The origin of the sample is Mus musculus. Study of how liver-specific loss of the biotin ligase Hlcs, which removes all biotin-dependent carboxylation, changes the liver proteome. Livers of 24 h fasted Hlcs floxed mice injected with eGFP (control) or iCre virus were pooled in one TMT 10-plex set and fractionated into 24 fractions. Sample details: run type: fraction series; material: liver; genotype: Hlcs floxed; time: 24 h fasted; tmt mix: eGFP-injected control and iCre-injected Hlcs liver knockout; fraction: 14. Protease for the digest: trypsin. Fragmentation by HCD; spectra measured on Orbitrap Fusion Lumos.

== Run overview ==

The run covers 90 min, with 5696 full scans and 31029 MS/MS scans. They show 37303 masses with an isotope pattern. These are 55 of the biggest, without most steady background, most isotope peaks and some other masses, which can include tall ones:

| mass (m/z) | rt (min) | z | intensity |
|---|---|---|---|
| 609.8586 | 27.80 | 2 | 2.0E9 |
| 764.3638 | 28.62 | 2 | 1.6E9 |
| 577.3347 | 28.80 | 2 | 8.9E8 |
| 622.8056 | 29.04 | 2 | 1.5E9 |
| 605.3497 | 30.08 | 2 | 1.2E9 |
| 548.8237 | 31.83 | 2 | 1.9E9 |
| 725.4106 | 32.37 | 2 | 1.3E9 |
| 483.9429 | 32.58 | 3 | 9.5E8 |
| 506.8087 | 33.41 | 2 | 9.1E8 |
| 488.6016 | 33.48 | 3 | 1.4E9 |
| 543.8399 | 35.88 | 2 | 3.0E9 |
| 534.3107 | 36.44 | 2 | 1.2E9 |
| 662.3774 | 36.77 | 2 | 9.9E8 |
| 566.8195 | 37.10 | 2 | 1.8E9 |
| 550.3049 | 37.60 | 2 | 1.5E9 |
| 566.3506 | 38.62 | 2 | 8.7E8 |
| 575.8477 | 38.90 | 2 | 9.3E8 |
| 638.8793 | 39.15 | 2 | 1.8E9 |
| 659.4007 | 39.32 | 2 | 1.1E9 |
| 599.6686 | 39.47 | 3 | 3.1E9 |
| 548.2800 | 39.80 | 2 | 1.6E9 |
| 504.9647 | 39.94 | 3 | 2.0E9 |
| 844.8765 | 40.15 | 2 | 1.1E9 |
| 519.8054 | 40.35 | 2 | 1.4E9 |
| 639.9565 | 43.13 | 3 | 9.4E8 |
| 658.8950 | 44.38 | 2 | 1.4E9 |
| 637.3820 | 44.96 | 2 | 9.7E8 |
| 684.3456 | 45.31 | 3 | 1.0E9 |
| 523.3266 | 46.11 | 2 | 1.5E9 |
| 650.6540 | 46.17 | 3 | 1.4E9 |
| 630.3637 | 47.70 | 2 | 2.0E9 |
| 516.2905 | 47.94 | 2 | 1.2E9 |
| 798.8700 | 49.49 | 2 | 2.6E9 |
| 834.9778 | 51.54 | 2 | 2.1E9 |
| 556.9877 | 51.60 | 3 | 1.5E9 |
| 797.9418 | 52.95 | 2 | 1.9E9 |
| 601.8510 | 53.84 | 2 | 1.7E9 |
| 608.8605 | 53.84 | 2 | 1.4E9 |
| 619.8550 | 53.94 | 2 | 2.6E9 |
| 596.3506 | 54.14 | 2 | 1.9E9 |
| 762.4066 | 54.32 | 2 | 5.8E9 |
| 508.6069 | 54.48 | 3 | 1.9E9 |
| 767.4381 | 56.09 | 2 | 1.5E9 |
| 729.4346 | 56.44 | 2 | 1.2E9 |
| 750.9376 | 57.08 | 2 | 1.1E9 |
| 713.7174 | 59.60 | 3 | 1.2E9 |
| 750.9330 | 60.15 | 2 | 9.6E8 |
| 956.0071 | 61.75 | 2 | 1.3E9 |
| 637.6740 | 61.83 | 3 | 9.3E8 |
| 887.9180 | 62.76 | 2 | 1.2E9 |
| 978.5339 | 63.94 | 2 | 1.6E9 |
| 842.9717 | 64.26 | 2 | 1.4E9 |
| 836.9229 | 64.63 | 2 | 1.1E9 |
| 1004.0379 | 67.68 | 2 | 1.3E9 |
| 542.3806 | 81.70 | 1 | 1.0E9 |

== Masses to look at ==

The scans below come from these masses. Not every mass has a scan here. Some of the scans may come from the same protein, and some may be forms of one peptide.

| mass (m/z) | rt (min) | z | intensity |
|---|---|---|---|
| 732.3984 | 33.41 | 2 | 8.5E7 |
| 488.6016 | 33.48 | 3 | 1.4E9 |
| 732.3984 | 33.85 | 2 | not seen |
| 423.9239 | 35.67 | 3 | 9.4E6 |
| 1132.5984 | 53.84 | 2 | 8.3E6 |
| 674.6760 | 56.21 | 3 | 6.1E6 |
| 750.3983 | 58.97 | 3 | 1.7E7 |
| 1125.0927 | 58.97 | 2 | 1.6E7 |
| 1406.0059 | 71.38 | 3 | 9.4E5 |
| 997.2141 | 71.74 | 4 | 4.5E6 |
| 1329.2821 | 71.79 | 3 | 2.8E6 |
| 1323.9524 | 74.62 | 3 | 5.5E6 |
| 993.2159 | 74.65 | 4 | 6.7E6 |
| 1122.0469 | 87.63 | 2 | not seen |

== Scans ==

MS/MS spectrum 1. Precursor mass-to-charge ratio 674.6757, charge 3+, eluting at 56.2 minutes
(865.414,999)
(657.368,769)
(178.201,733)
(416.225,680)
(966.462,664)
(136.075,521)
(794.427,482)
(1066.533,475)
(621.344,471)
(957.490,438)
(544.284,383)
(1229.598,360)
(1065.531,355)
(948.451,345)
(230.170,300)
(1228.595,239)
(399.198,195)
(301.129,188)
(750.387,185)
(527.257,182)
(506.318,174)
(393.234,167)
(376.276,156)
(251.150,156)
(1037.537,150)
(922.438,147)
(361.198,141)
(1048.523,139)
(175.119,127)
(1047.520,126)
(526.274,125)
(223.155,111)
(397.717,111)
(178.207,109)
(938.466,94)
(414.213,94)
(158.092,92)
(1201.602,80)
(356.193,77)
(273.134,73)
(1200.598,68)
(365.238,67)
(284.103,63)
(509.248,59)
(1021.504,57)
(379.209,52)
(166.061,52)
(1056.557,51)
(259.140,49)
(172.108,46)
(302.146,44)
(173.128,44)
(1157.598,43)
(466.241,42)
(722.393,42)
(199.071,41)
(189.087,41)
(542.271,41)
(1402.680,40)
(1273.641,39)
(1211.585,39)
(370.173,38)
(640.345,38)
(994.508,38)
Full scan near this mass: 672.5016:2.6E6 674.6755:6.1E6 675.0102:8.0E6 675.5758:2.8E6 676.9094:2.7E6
Identified fragments: 175.12 is y1 +R; 416.23 is y4 +PSG; 544.28 is y5 +Q; 657.37 is y6 +L; 794.43 is y7 +H; 397.72 is y7^2+; 957.49 is y8 +Y; 1056.56 is y9 +V; 1157.60 is y10 +T; 393.23 is b1 +(+229.16)-Y; 506.32 is b2 +L; 621.34 is b3 +D; 750.39 is b4 +E; 865.41 is b5 +D; 966.46 is b6 +T; 1065.53 is b7 +V; 1228.60 is b8 +Y; 158.09 is y1-NH3; 302.15 is y3-NH3; 399.20 is y4-NH3; 526.27 is y5-H2O; 527.26 is y5-NH3; 640.35 is y6-NH3; 948.45 is b6-H2O; 1047.52 is b7-H2O; 365.24 is a1; 722.39 is a4; 938.47 is a6; 1037.54 is a7; 1200.60 is a8; 223.16 is int HL-CO; 251.15 is int HL; 273.13 is int YH-CO; 301.13 is int YH; 370.17 is int QPSG; 379.21 is int HLQ; 414.21 is int YHL; 542.27 is int YHLQ; 136.08 is immonium Y; 230.17 is cleaved tag; 1048.52 is b7-H2O M+1; 1201.60 is a8 M+1; 1229.60 is b8 M+1
Matches:
1) (+229.16)-YLDEDTVYHLQPSGR	99%
From: S-adenosylmethionine synthase isoform type-1 (Mat1a, Q91X83)

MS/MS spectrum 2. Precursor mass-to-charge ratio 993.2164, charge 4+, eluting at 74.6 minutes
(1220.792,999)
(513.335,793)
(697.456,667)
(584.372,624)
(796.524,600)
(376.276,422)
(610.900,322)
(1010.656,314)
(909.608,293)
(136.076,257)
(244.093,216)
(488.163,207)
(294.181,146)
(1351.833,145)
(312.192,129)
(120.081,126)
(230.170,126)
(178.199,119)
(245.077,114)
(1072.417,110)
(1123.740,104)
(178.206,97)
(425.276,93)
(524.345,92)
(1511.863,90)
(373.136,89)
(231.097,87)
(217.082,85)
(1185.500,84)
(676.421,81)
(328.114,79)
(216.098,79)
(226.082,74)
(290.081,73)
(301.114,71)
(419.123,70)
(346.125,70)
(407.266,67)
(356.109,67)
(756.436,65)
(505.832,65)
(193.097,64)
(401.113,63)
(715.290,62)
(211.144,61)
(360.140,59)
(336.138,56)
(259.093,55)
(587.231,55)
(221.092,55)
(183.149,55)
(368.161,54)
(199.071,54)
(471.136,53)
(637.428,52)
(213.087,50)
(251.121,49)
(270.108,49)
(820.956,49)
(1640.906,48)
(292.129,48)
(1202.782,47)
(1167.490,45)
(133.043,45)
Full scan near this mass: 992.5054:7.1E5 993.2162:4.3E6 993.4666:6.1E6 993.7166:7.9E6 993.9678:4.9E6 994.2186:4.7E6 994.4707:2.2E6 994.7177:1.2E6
Identified fragments: 376.28 is y1 +K(+229.16); 513.34 is y2 +H; 584.37 is y3 +A; 697.46 is y4 +L; 796.52 is y5 +V; 909.61 is y6 +I; 1010.66 is y7 +T; 505.83 is y7^2+; 1123.74 is y8 +L; 1220.79 is y9 +P; 610.90 is y9^2+; 1351.83 is y10 +M; 676.42 is y10^2+; 1511.86 is y11 +C(+57.02); 756.44 is y11^2+; 1640.91 is y12 +E; 820.96 is y12^2+; 244.09 is b2 +NE; 373.14 is b3 +E; 488.16 is b4 +D; 587.23 is b5 +V; 715.29 is b7 +GA; 1072.42 is b11; 1185.50 is b12 +L; 1202.78 is y9-H2O; 226.08 is b2-H2O; 356.11 is b3-NH3; 471.14 is b4-NH3; 1167.49 is b12-H2O; 216.10 is a2; 183.15 is int PL-CO; 193.10 is int GY-CO; 199.07 is int TD-H2O; 211.14 is int PL; 213.09 is int ET-H2O; 217.08 is int TD; 221.09 is int GY; 231.10 is int ET; 245.08 is int ED; 259.09 is int EE; 290.08 is int EC(+57.02); 292.13 is int GYA; 294.18 is int PLT-H2O; 301.11 is int GDQ; 312.19 is int PLT; 328.11 is int TDE-H2O; 336.14 is int MFG; 346.13 is int TDE; 360.14 is int ETE; 368.16 is int FGY; 401.11 is int EEC(+57.02)-H2O; 419.12 is int EEC(+57.02); 425.28 is int PLTI; 524.35 is int PLTIV; 637.43 is int PLTIVL; 120.08 is immonium F; 133.04 is immonium C(cam); 136.08 is immonium Y; 230.17 is cleaved tag
Matches:
1) NEEDVGAGDQGLMFGYATDETEEC(+57.02)MPLTIVLAHK(+229.16)	99%
From: S-adenosylmethionine synthase isoform type-1 (Mat1a, Q91X83)

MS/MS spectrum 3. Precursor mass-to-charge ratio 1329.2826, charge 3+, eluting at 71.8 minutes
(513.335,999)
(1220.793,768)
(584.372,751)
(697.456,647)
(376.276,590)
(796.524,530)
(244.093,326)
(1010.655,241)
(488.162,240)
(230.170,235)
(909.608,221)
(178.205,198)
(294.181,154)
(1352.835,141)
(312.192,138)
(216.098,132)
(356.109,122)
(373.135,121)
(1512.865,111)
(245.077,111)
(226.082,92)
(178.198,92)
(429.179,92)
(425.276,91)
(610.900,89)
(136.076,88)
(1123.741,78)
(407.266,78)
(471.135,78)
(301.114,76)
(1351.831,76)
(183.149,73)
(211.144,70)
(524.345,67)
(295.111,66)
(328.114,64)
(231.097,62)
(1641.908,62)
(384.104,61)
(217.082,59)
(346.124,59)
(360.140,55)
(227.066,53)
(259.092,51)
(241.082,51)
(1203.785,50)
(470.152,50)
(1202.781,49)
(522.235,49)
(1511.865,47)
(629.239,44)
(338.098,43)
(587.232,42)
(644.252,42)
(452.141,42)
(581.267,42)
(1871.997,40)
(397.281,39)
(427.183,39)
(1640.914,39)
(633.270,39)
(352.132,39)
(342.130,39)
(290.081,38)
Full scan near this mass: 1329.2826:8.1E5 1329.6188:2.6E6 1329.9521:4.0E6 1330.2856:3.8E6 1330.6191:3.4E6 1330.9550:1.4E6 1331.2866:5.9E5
Relative to scan 2, this peptide measures about 15.99 Da heavier. The peaks in common include scan 2's y6, y7, y8, y9, y9^2+, y10, y11 and y12.
Identified fragments: 376.28 is y1 +K(+229.16); 513.34 is y2 +H; 584.37 is y3 +A; 697.46 is y4 +L; 796.52 is y5 +V; 909.61 is y6 +I; 1010.66 is y7 +T; 1123.74 is y8 +L; 1220.79 is y9 +P; 610.90 is y9^2+; 1351.83 is y10 +M; 1511.87 is y11 +C(+57.02); 1640.91 is y12 +E; 244.09 is b2 +NE; 373.14 is b3 +E; 488.16 is b4 +D; 587.23 is b5 +V; 644.25 is b6 +G; 1202.78 is y9-H2O; 226.08 is b2-H2O; 227.07 is b2-NH3; 356.11 is b3-NH3; 470.15 is b4-H2O; 471.14 is b4-NH3; 216.10 is a2; 183.15 is int PL-CO; 211.14 is int PL; 217.08 is int TD; 231.10 is int ET; 241.08 is int EE-H2O; 245.08 is int ED; 259.09 is int EE; 290.08 is int EC(+57.02); 294.18 is int PLT-H2O; 295.11 is int M(+15.99)F; 301.11 is int GDQ; 312.19 is int PLT; 328.11 is int TDE-H2O; 342.13 is int ETE-H2O; 346.12 is int TDE; 352.13 is int M(+15.99)FG; 360.14 is int ETE; 397.28 is int IVLA; 425.28 is int PLTI; 524.35 is int PLTIV; 136.08 is immonium Y; 230.17 is cleaved tag; 1203.79 is y9-H2O M+1; 1641.91 is y12 M+1
Matches:
1) NEEDVGAGDQGLM(+15.99)FGYATDETEEC(+57.02)MPLTIVLAHK(+229.16)	99%
From: S-adenosylmethionine synthase isoform type-1 (Mat1a, Q91X83)

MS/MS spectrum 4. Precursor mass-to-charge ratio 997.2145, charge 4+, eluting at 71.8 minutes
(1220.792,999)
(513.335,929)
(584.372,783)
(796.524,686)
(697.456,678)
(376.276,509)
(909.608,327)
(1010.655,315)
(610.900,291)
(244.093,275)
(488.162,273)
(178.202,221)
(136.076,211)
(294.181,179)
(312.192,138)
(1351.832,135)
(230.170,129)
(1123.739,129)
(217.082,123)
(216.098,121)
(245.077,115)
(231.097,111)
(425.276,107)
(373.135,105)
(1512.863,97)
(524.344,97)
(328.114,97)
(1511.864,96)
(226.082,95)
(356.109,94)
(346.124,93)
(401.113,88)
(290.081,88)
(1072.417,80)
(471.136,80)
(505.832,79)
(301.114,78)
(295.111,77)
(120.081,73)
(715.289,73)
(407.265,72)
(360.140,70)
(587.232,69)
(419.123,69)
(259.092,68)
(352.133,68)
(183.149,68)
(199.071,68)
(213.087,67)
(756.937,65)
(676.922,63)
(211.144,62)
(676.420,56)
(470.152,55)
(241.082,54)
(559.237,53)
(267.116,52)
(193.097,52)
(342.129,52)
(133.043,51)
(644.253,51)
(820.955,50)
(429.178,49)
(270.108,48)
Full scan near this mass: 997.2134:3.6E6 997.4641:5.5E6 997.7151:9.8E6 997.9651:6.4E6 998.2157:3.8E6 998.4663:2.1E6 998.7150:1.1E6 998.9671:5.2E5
Same neutral mass as scan 3, at another charge and at about the same time. Shared peaks include scan 3's y5, y6, y7, y8, y9, y9^2+, y10 and y11.
Identified fragments: 376.28 is y1 +K(+229.16); 513.34 is y2 +H; 584.37 is y3 +A; 697.46 is y4 +L; 796.52 is y5 +V; 909.61 is y6 +I; 1010.66 is y7 +T; 505.83 is y7^2+; 1123.74 is y8 +L; 1220.79 is y9 +P; 610.90 is y9^2+; 1351.83 is y10 +M; 676.42 is y10^2+; 1511.86 is y11 +C(+57.02); 820.96 is y12^2+ +E; 244.09 is b2 +NE; 373.14 is b3 +E; 488.16 is b4 +D; 587.23 is b5 +V; 644.25 is b6 +G; 715.29 is b7 +A; 1072.42 is b11; 226.08 is b2-H2O; 356.11 is b3-NH3; 470.15 is b4-H2O; 471.14 is b4-NH3; 216.10 is a2; 559.24 is a5; 183.15 is int PL-CO; 199.07 is int TD-H2O; 211.14 is int PL; 213.09 is int ET-H2O; 217.08 is int TD; 231.10 is int ET; 241.08 is int EE-H2O; 245.08 is int ED; 259.09 is int EE; 267.12 is int M(+15.99)F-CO; 290.08 is int EC(+57.02); 294.18 is int PLT-H2O; 295.11 is int M(+15.99)F; 301.11 is int GDQ; 312.19 is int PLT; 328.11 is int TDE-H2O; 342.13 is int ETE-H2O; 346.12 is int TDE; 352.13 is int M(+15.99)FG; 360.14 is int ETE; 401.11 is int EEC(+57.02)-H2O; 419.12 is int EEC(+57.02); 425.28 is int PLTI; 524.34 is int PLTIV; 120.08 is immonium F; 133.04 is immonium C(cam); 136.08 is immonium Y; 230.17 is cleaved tag; 676.92 is y10^2+ M+1; 1512.86 is y11 M+1
Matches:
1) NEEDVGAGDQGLM(+15.99)FGYATDETEEC(+57.02)MPLTIVLAHK(+229.16)	99%
From: S-adenosylmethionine synthase isoform type-1 (Mat1a, Q91X83)

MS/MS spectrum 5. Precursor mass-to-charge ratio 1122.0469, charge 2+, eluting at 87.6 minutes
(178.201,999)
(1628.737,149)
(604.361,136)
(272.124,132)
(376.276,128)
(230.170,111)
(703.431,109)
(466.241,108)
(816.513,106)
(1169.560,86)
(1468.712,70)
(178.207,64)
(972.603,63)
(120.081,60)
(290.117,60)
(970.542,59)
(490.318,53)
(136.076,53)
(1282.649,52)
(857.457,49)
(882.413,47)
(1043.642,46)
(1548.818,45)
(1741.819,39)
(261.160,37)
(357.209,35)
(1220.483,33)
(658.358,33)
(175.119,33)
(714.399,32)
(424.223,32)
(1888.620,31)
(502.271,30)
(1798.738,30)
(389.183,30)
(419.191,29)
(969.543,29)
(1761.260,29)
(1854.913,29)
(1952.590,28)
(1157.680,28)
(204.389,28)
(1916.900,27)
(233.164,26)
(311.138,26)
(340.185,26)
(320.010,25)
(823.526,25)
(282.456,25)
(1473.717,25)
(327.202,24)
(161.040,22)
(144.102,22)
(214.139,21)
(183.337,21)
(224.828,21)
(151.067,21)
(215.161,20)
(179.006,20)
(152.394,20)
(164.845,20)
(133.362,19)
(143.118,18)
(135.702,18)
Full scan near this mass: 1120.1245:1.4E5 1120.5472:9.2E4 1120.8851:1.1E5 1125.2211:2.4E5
Identified fragments: 175.12 is y1 +R; 466.24 is y3 +YQ; 882.41 is y7; 1169.56 is y10 +TSV; 1282.65 is y11 +I; 1468.71 is y13 +GE; 1628.74 is y14 +C(+57.02); 1741.82 is y15 +L; 1854.91 is y16 +L; 290.12 is b3 +TGM; 389.18 is b4 +V; 502.27 is b5 +L; 136.08 is immonium Y
Matches:
1) TGMVLLC(+57.02)GEITSVAMVDYQR	99%
From: S-adenosylmethionine synthase isoform type-1 (Mat1a, Q91X83)

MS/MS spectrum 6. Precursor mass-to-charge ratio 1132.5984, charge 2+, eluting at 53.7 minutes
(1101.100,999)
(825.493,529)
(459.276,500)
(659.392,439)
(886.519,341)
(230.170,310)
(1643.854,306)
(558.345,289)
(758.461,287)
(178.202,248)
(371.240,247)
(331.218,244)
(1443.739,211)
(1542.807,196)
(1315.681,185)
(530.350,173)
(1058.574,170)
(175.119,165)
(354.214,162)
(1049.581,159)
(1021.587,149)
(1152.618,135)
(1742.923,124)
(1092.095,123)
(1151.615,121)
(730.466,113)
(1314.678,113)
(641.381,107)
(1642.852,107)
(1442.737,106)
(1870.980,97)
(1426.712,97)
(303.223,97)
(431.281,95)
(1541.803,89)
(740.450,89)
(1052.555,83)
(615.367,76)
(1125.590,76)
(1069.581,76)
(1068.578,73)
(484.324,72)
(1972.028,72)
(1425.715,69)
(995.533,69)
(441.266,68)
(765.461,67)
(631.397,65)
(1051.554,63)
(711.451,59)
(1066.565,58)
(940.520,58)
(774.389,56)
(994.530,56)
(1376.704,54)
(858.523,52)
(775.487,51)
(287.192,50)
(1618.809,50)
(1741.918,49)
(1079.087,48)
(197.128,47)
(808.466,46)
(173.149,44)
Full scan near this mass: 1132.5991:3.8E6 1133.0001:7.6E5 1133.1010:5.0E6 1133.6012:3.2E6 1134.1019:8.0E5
Identified fragments: 175.12 is y1 +R; 371.24 is y3 +PV; 484.32 is y4 +I; 711.45 is y7 +GAV; 825.49 is y8 +N; 940.52 is y9 +D; 1068.58 is y10 +Q; 331.22 is b1 +(+229.16)-T; 459.28 is b2 +Q; 558.35 is b3 +V; 659.39 is b4 +T; 758.46 is b5 +V; 886.52 is b6 +Q; 1049.58 is b7 +Y; 354.21 is y3-NH3; 808.47 is y8-NH3; 1051.55 is y10-NH3; 1151.62 is y11-CH4SO; 1314.68 is y12-CH4SO; 1442.74 is y13-CH4SO; 1541.80 is y14-CH4SO; 1642.85 is y15-CH4SO; 1741.92 is y16-CH4SO; 441.27 is b2-H2O; 641.38 is b4-H2O; 740.45 is b5-H2O; 303.22 is a1; 431.28 is a2; 530.35 is a3; 631.40 is a4; 730.47 is a5; 858.52 is a6; 1021.59 is a7; 197.13 is int PV; 230.17 is cleaved tag; 1069.58 is y10 M+1; 1152.62 is y11-CH4SO M+1
Matches:
1) (+229.16)-TQVTVQYM(+15.99)QDNGAVIPVR	99%
From: S-adenosylmethionine synthase isoform type-1 (Mat1a, Q91X83)

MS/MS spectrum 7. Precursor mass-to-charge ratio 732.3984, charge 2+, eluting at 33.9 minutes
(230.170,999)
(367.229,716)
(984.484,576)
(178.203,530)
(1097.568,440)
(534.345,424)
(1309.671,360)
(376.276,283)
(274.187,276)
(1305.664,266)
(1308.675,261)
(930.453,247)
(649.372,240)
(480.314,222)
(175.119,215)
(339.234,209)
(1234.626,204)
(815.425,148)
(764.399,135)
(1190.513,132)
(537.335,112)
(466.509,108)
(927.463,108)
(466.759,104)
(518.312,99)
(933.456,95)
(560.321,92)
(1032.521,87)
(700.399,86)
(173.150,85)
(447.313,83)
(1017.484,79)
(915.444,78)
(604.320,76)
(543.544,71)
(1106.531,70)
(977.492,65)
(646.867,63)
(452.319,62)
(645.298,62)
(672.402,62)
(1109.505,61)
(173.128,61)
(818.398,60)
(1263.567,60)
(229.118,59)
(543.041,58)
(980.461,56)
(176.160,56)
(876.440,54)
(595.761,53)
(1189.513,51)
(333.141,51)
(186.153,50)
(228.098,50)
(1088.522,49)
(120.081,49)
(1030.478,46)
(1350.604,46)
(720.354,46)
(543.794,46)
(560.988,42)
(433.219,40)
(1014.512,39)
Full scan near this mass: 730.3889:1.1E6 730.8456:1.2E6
Identified fragments: 376.28 is y1 +K(+229.16); 447.31 is y2 +A; 534.35 is y3 +S; 649.37 is y4 +D; 764.40 is y5 +D; 927.46 is y6 +Y; 984.48 is y7 +G; 1097.57 is y8 +I; 367.23 is b1 +(+229.16)-H; 480.31 is b2 +I; 537.34 is b3 +G; 700.40 is b4 +Y; 815.43 is b5 +D; 930.45 is b6 +D; 1017.48 is b7 +S; 1088.52 is b8 +A; 339.23 is a1; 452.32 is a2; 672.40 is a4; 230.17 is cleaved tag
Matches:
1) (+229.16)-HIGYDDSAK(+229.16)	99%
From: S-adenosylmethionine synthase isoform type-1 (Mat1a, Q91X83)

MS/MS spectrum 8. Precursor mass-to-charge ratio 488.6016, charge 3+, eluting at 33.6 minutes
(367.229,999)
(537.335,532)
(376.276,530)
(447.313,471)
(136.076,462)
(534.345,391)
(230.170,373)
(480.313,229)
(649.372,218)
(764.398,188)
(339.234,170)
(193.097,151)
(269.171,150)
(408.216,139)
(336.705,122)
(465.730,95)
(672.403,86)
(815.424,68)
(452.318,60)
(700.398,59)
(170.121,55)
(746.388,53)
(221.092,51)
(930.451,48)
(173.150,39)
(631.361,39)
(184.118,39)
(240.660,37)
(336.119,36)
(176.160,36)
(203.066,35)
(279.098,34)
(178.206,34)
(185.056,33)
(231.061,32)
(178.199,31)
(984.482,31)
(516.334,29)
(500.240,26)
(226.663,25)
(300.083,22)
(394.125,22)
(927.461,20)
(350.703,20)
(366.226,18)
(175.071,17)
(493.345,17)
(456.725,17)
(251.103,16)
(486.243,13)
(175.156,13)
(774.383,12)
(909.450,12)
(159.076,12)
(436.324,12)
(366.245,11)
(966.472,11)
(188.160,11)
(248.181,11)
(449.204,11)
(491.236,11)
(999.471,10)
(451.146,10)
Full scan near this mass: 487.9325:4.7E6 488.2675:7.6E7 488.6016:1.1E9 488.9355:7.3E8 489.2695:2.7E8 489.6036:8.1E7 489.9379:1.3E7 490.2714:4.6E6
The same neutral mass as scan 7, at another charge and at about the same time. The peaks in common include that scan's b6, y1, y2, y3, y4, y5, y6 and y7.
Identified fragments: 376.28 is y1 +K(+229.16); 447.31 is y2 +A; 534.35 is y3 +S; 649.37 is y4 +D; 764.40 is y5 +D; 927.46 is y6 +Y; 984.48 is y7 +G; 367.23 is b1 +(+229.16)-H; 184.12 is b1^2+; 480.31 is b2 +I; 240.66 is b2^2+; 537.34 is b3 +G; 269.17 is b3^2+; 700.40 is b4 +Y; 350.70 is b4^2+; 815.42 is b5 +D; 408.22 is b5^2+; 930.45 is b6 +D; 465.73 is b6^2+; 516.33 is y3-H2O; 631.36 is y4-H2O; 746.39 is y5-H2O; 909.45 is y6-H2O; 966.47 is y7-H2O; 456.73 is b6-H2O^2+; 999.47 is b7-H2O; 500.24 is b7-H2O^2+; 339.23 is a1; 452.32 is a2; 672.40 is a4; 159.08 is int SA; 175.07 is int DS-CO; 185.06 is int DS-H2O; 193.10 is int GY-CO; 203.07 is int DS; 221.09 is int GY; 231.06 is int DD; 251.10 is int YD-CO; 279.10 is int YD; 336.12 is int GYD; 394.13 is int YDD; 449.20 is int IGYD; 451.15 is int GYDD; 136.08 is immonium Y; 230.17 is cleaved tag
Matches:
1) (+229.16)-HIGYDDSAK(+229.16)	99%
From: S-adenosylmethionine synthase isoform type-1 (Mat1a, Q91X83)

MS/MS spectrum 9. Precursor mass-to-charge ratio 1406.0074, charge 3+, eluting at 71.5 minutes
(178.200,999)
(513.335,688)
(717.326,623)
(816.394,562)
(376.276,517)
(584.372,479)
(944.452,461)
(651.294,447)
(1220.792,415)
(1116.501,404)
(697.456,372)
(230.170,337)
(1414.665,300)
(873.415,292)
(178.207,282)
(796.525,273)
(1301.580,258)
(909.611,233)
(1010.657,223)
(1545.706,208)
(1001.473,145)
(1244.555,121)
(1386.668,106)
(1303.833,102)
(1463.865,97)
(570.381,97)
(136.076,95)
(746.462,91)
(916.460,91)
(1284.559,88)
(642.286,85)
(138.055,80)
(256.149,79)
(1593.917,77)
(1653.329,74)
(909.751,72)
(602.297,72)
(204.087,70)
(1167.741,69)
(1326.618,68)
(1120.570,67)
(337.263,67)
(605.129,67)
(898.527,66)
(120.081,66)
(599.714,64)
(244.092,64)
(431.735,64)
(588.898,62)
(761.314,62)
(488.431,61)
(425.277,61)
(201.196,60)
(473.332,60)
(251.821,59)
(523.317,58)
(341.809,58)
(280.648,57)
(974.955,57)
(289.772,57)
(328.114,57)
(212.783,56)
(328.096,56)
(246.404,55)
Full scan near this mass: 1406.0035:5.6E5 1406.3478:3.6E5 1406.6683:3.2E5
Identified fragments: 376.28 is y1 +K(+229.16); 513.34 is y2 +H; 584.37 is y3 +A; 697.46 is y4 +L; 796.53 is y5 +V; 909.61 is y6 +I; 1010.66 is y7 +T; 1220.79 is y9 +PL; 602.30 is b3 +(+229.16)-NEE; 717.33 is b4 +D; 816.39 is b5 +V; 873.42 is b6 +G; 944.45 is b7 +A; 1001.47 is b8 +G; 1116.50 is b9 +D; 1244.56 is b10 +Q; 1301.58 is b11 +G; 1414.67 is b12 +L; 1545.71 is b13 +M; 1303.83 is y10-CH4SO; 1463.87 is y11-CH4SO; 1284.56 is b11-NH3; 916.46 is a7; 1386.67 is a12; 244.09 is int DQ; 425.28 is int PLTI; 120.08 is immonium F; 136.08 is immonium Y; 230.17 is cleaved tag
Matches:
1) (+229.16)-NEEDVGAGDQGLMFGYATDETEEC(+57.02)M(+15.99)PLTIVLAHK(+229.16) picked at isotope +1	95%
From: S-adenosylmethionine synthase isoform type-1 (Mat1a, Q91X83)

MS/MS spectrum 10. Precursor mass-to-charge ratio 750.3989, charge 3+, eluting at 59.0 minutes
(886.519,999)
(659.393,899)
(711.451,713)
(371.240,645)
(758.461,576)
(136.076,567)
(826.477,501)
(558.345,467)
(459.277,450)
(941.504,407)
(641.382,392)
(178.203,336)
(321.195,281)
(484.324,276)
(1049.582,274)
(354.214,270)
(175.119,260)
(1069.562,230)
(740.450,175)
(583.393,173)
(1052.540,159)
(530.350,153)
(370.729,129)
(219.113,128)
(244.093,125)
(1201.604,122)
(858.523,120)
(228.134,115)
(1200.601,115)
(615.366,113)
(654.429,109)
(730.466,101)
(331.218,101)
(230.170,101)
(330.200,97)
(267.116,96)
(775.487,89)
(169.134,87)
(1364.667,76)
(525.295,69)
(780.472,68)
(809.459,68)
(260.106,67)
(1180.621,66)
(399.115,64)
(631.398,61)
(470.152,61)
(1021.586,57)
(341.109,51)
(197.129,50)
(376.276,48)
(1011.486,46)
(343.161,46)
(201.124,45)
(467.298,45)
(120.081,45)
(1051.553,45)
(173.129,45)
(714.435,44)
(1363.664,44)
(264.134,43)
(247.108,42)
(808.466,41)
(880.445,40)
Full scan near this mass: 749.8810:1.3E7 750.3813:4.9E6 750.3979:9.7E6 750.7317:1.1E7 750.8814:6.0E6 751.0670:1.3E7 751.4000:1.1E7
Relative to scan 6, this peptide measures about 15.01 Da lighter. Shared peaks include scan 6's b4, b5, b6, b7, y1, y3, y4 and y7.
Identified fragments: 175.12 is y1 +R; 371.24 is y3 +PV; 484.32 is y4 +I; 583.39 is y5 +V; 654.43 is y6 +A; 711.45 is y7 +G; 826.48 is y8 +N(+0.98); 941.50 is y9 +D; 1069.56 is y10 +Q; 1200.60 is y11 +M; 1363.66 is y12 +Y; 331.22 is b1 +(+229.16)-T; 459.28 is b2 +Q; 558.35 is b3 +V; 659.39 is b4 +T; 758.46 is b5 +V; 886.52 is b6 +Q; 1049.58 is b7 +Y; 1180.62 is b8 +M; 354.21 is y3-NH3; 467.30 is y4-NH3; 809.46 is y8-NH3; 1051.55 is y10-H2O; 1052.54 is y10-NH3; 641.38 is b4-H2O; 740.45 is b5-H2O; 530.35 is a3; 631.40 is a4; 730.47 is a5; 858.52 is a6; 1021.59 is a7; 169.13 is int PV-CO; 173.13 is int VT-CO; 197.13 is int PV; 201.12 is int VT; 228.13 is int QV; 244.09 is int QD; 260.11 is int MQ; 343.16 is int N(+0.98)GAV; 136.08 is immonium Y; 230.17 is cleaved tag; 1201.60 is y11 M+1
Matches:
1) (+229.16)-TQVTVQYMQDN(+0.98)GAVIPVR	99%
From: S-adenosylmethionine synthase isoform type-1 (Mat1a, Q91X83)

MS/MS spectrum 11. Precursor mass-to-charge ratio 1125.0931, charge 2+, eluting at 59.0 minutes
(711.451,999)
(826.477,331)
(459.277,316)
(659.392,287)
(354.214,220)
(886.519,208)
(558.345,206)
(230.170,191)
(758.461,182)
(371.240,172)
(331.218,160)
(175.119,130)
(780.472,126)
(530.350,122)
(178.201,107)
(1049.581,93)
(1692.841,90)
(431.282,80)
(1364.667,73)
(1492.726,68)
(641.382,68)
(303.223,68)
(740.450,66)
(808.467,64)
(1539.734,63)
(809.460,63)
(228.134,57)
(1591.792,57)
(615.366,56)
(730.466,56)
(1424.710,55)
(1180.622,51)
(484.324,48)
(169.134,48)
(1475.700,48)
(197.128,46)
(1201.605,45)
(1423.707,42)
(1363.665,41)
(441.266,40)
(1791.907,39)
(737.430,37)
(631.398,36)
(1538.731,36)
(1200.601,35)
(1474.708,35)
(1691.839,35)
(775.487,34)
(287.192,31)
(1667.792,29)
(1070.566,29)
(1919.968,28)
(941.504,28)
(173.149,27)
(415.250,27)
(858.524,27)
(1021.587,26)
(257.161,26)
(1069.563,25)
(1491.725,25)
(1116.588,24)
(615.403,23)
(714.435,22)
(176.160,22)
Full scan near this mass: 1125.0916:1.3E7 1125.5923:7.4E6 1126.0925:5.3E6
The same neutral mass as scan 10, in a different charge state and at about the same time. Shared peaks include scan 10's y3, y4, y7, y8, y9, y10, y11 and y12.
Identified fragments: 175.12 is y1 +R; 371.24 is y3 +PV; 484.32 is y4 +I; 711.45 is y7 +GAV; 826.48 is y8 +N(+0.98); 941.50 is y9 +D; 1069.56 is y10 +Q; 1200.60 is y11 +M; 1363.67 is y12 +Y; 1491.73 is y13 +Q; 1691.84 is y15 +TV; 331.22 is b1 +(+229.16)-T; 459.28 is b2 +Q; 558.35 is b3 +V; 659.39 is b4 +T; 758.46 is b5 +V; 886.52 is b6 +Q; 1049.58 is b7 +Y; 1180.62 is b8 +M; 1423.71 is b10 +QD; 1538.73 is b11 +N(+0.98); 257.16 is y2-NH3; 354.21 is y3-NH3; 1474.71 is y13-NH3; 441.27 is b2-H2O; 641.38 is b4-H2O; 740.45 is b5-H2O; 303.22 is a1; 431.28 is a2; 530.35 is a3; 631.40 is a4; 730.47 is a5; 858.52 is a6; 1021.59 is a7; 1116.59 is prec-NH3^2+; 169.13 is int PV-CO; 197.13 is int PV; 228.13 is int QV; 230.17 is cleaved tag; 1070.57 is y10 M+1; 1201.61 is y11 M+1; 1424.71 is b10 M+1; 1475.70 is y13-NH3 M+1; 1539.73 is b11 M+1
Matches:
1) (+229.16)-TQVTVQYMQDN(+0.98)GAVIPVR	99%
From: S-adenosylmethionine synthase isoform type-1 (Mat1a, Q91X83)

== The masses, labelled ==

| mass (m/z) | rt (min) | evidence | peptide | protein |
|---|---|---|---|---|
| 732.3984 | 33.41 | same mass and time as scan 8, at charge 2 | (+229.16)-HIGYDDSAK(+229.16) | Mat1a |
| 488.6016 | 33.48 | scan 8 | (+229.16)-HIGYDDSAK(+229.16) | Mat1a |
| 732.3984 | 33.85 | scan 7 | (+229.16)-HIGYDDSAK(+229.16) | Mat1a |
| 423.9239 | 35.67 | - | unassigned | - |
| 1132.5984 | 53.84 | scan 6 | (+229.16)-TQVTVQYM(+15.99)QDNGAVIPVR | Mat1a |
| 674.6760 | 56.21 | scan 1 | (+229.16)-YLDEDTVYHLQPSGR | Mat1a |
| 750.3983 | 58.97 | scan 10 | (+229.16)-TQVTVQYMQDN(+0.98)GAVIPVR | Mat1a |
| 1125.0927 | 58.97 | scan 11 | (+229.16)-TQVTVQYMQDN(+0.98)GAVIPVR | Mat1a |
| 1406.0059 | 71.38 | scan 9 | (+229.16)-NEEDVGAGDQGLMFGYATDETEEC(+57.02)M(+15.99)PLTIVLAHK(+229.16) picked at isotope +1 | Mat1a |
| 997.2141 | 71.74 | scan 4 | NEEDVGAGDQGLM(+15.99)FGYATDETEEC(+57.02)MPLTIVLAHK(+229.16) | Mat1a |
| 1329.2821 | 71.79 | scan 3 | NEEDVGAGDQGLM(+15.99)FGYATDETEEC(+57.02)MPLTIVLAHK(+229.16) | Mat1a |
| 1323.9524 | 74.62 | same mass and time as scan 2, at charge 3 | NEEDVGAGDQGLMFGYATDETEEC(+57.02)MPLTIVLAHK(+229.16) | Mat1a |
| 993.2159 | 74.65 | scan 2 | NEEDVGAGDQGLMFGYATDETEEC(+57.02)MPLTIVLAHK(+229.16) | Mat1a |
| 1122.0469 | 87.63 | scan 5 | TGMVLLC(+57.02)GEITSVAMVDYQR | Mat1a |

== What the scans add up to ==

- Scans 1, 2, 3, 4, 5, 6, 7, 8, 9, 10 and 11: 5 peptides of S-adenosylmethionine synthase isoform type-1 (Mat1a, Q91X83). These scans cover residues 63-82, 90-98, 127-160, 183-200 and 236-250 of its 396 residues.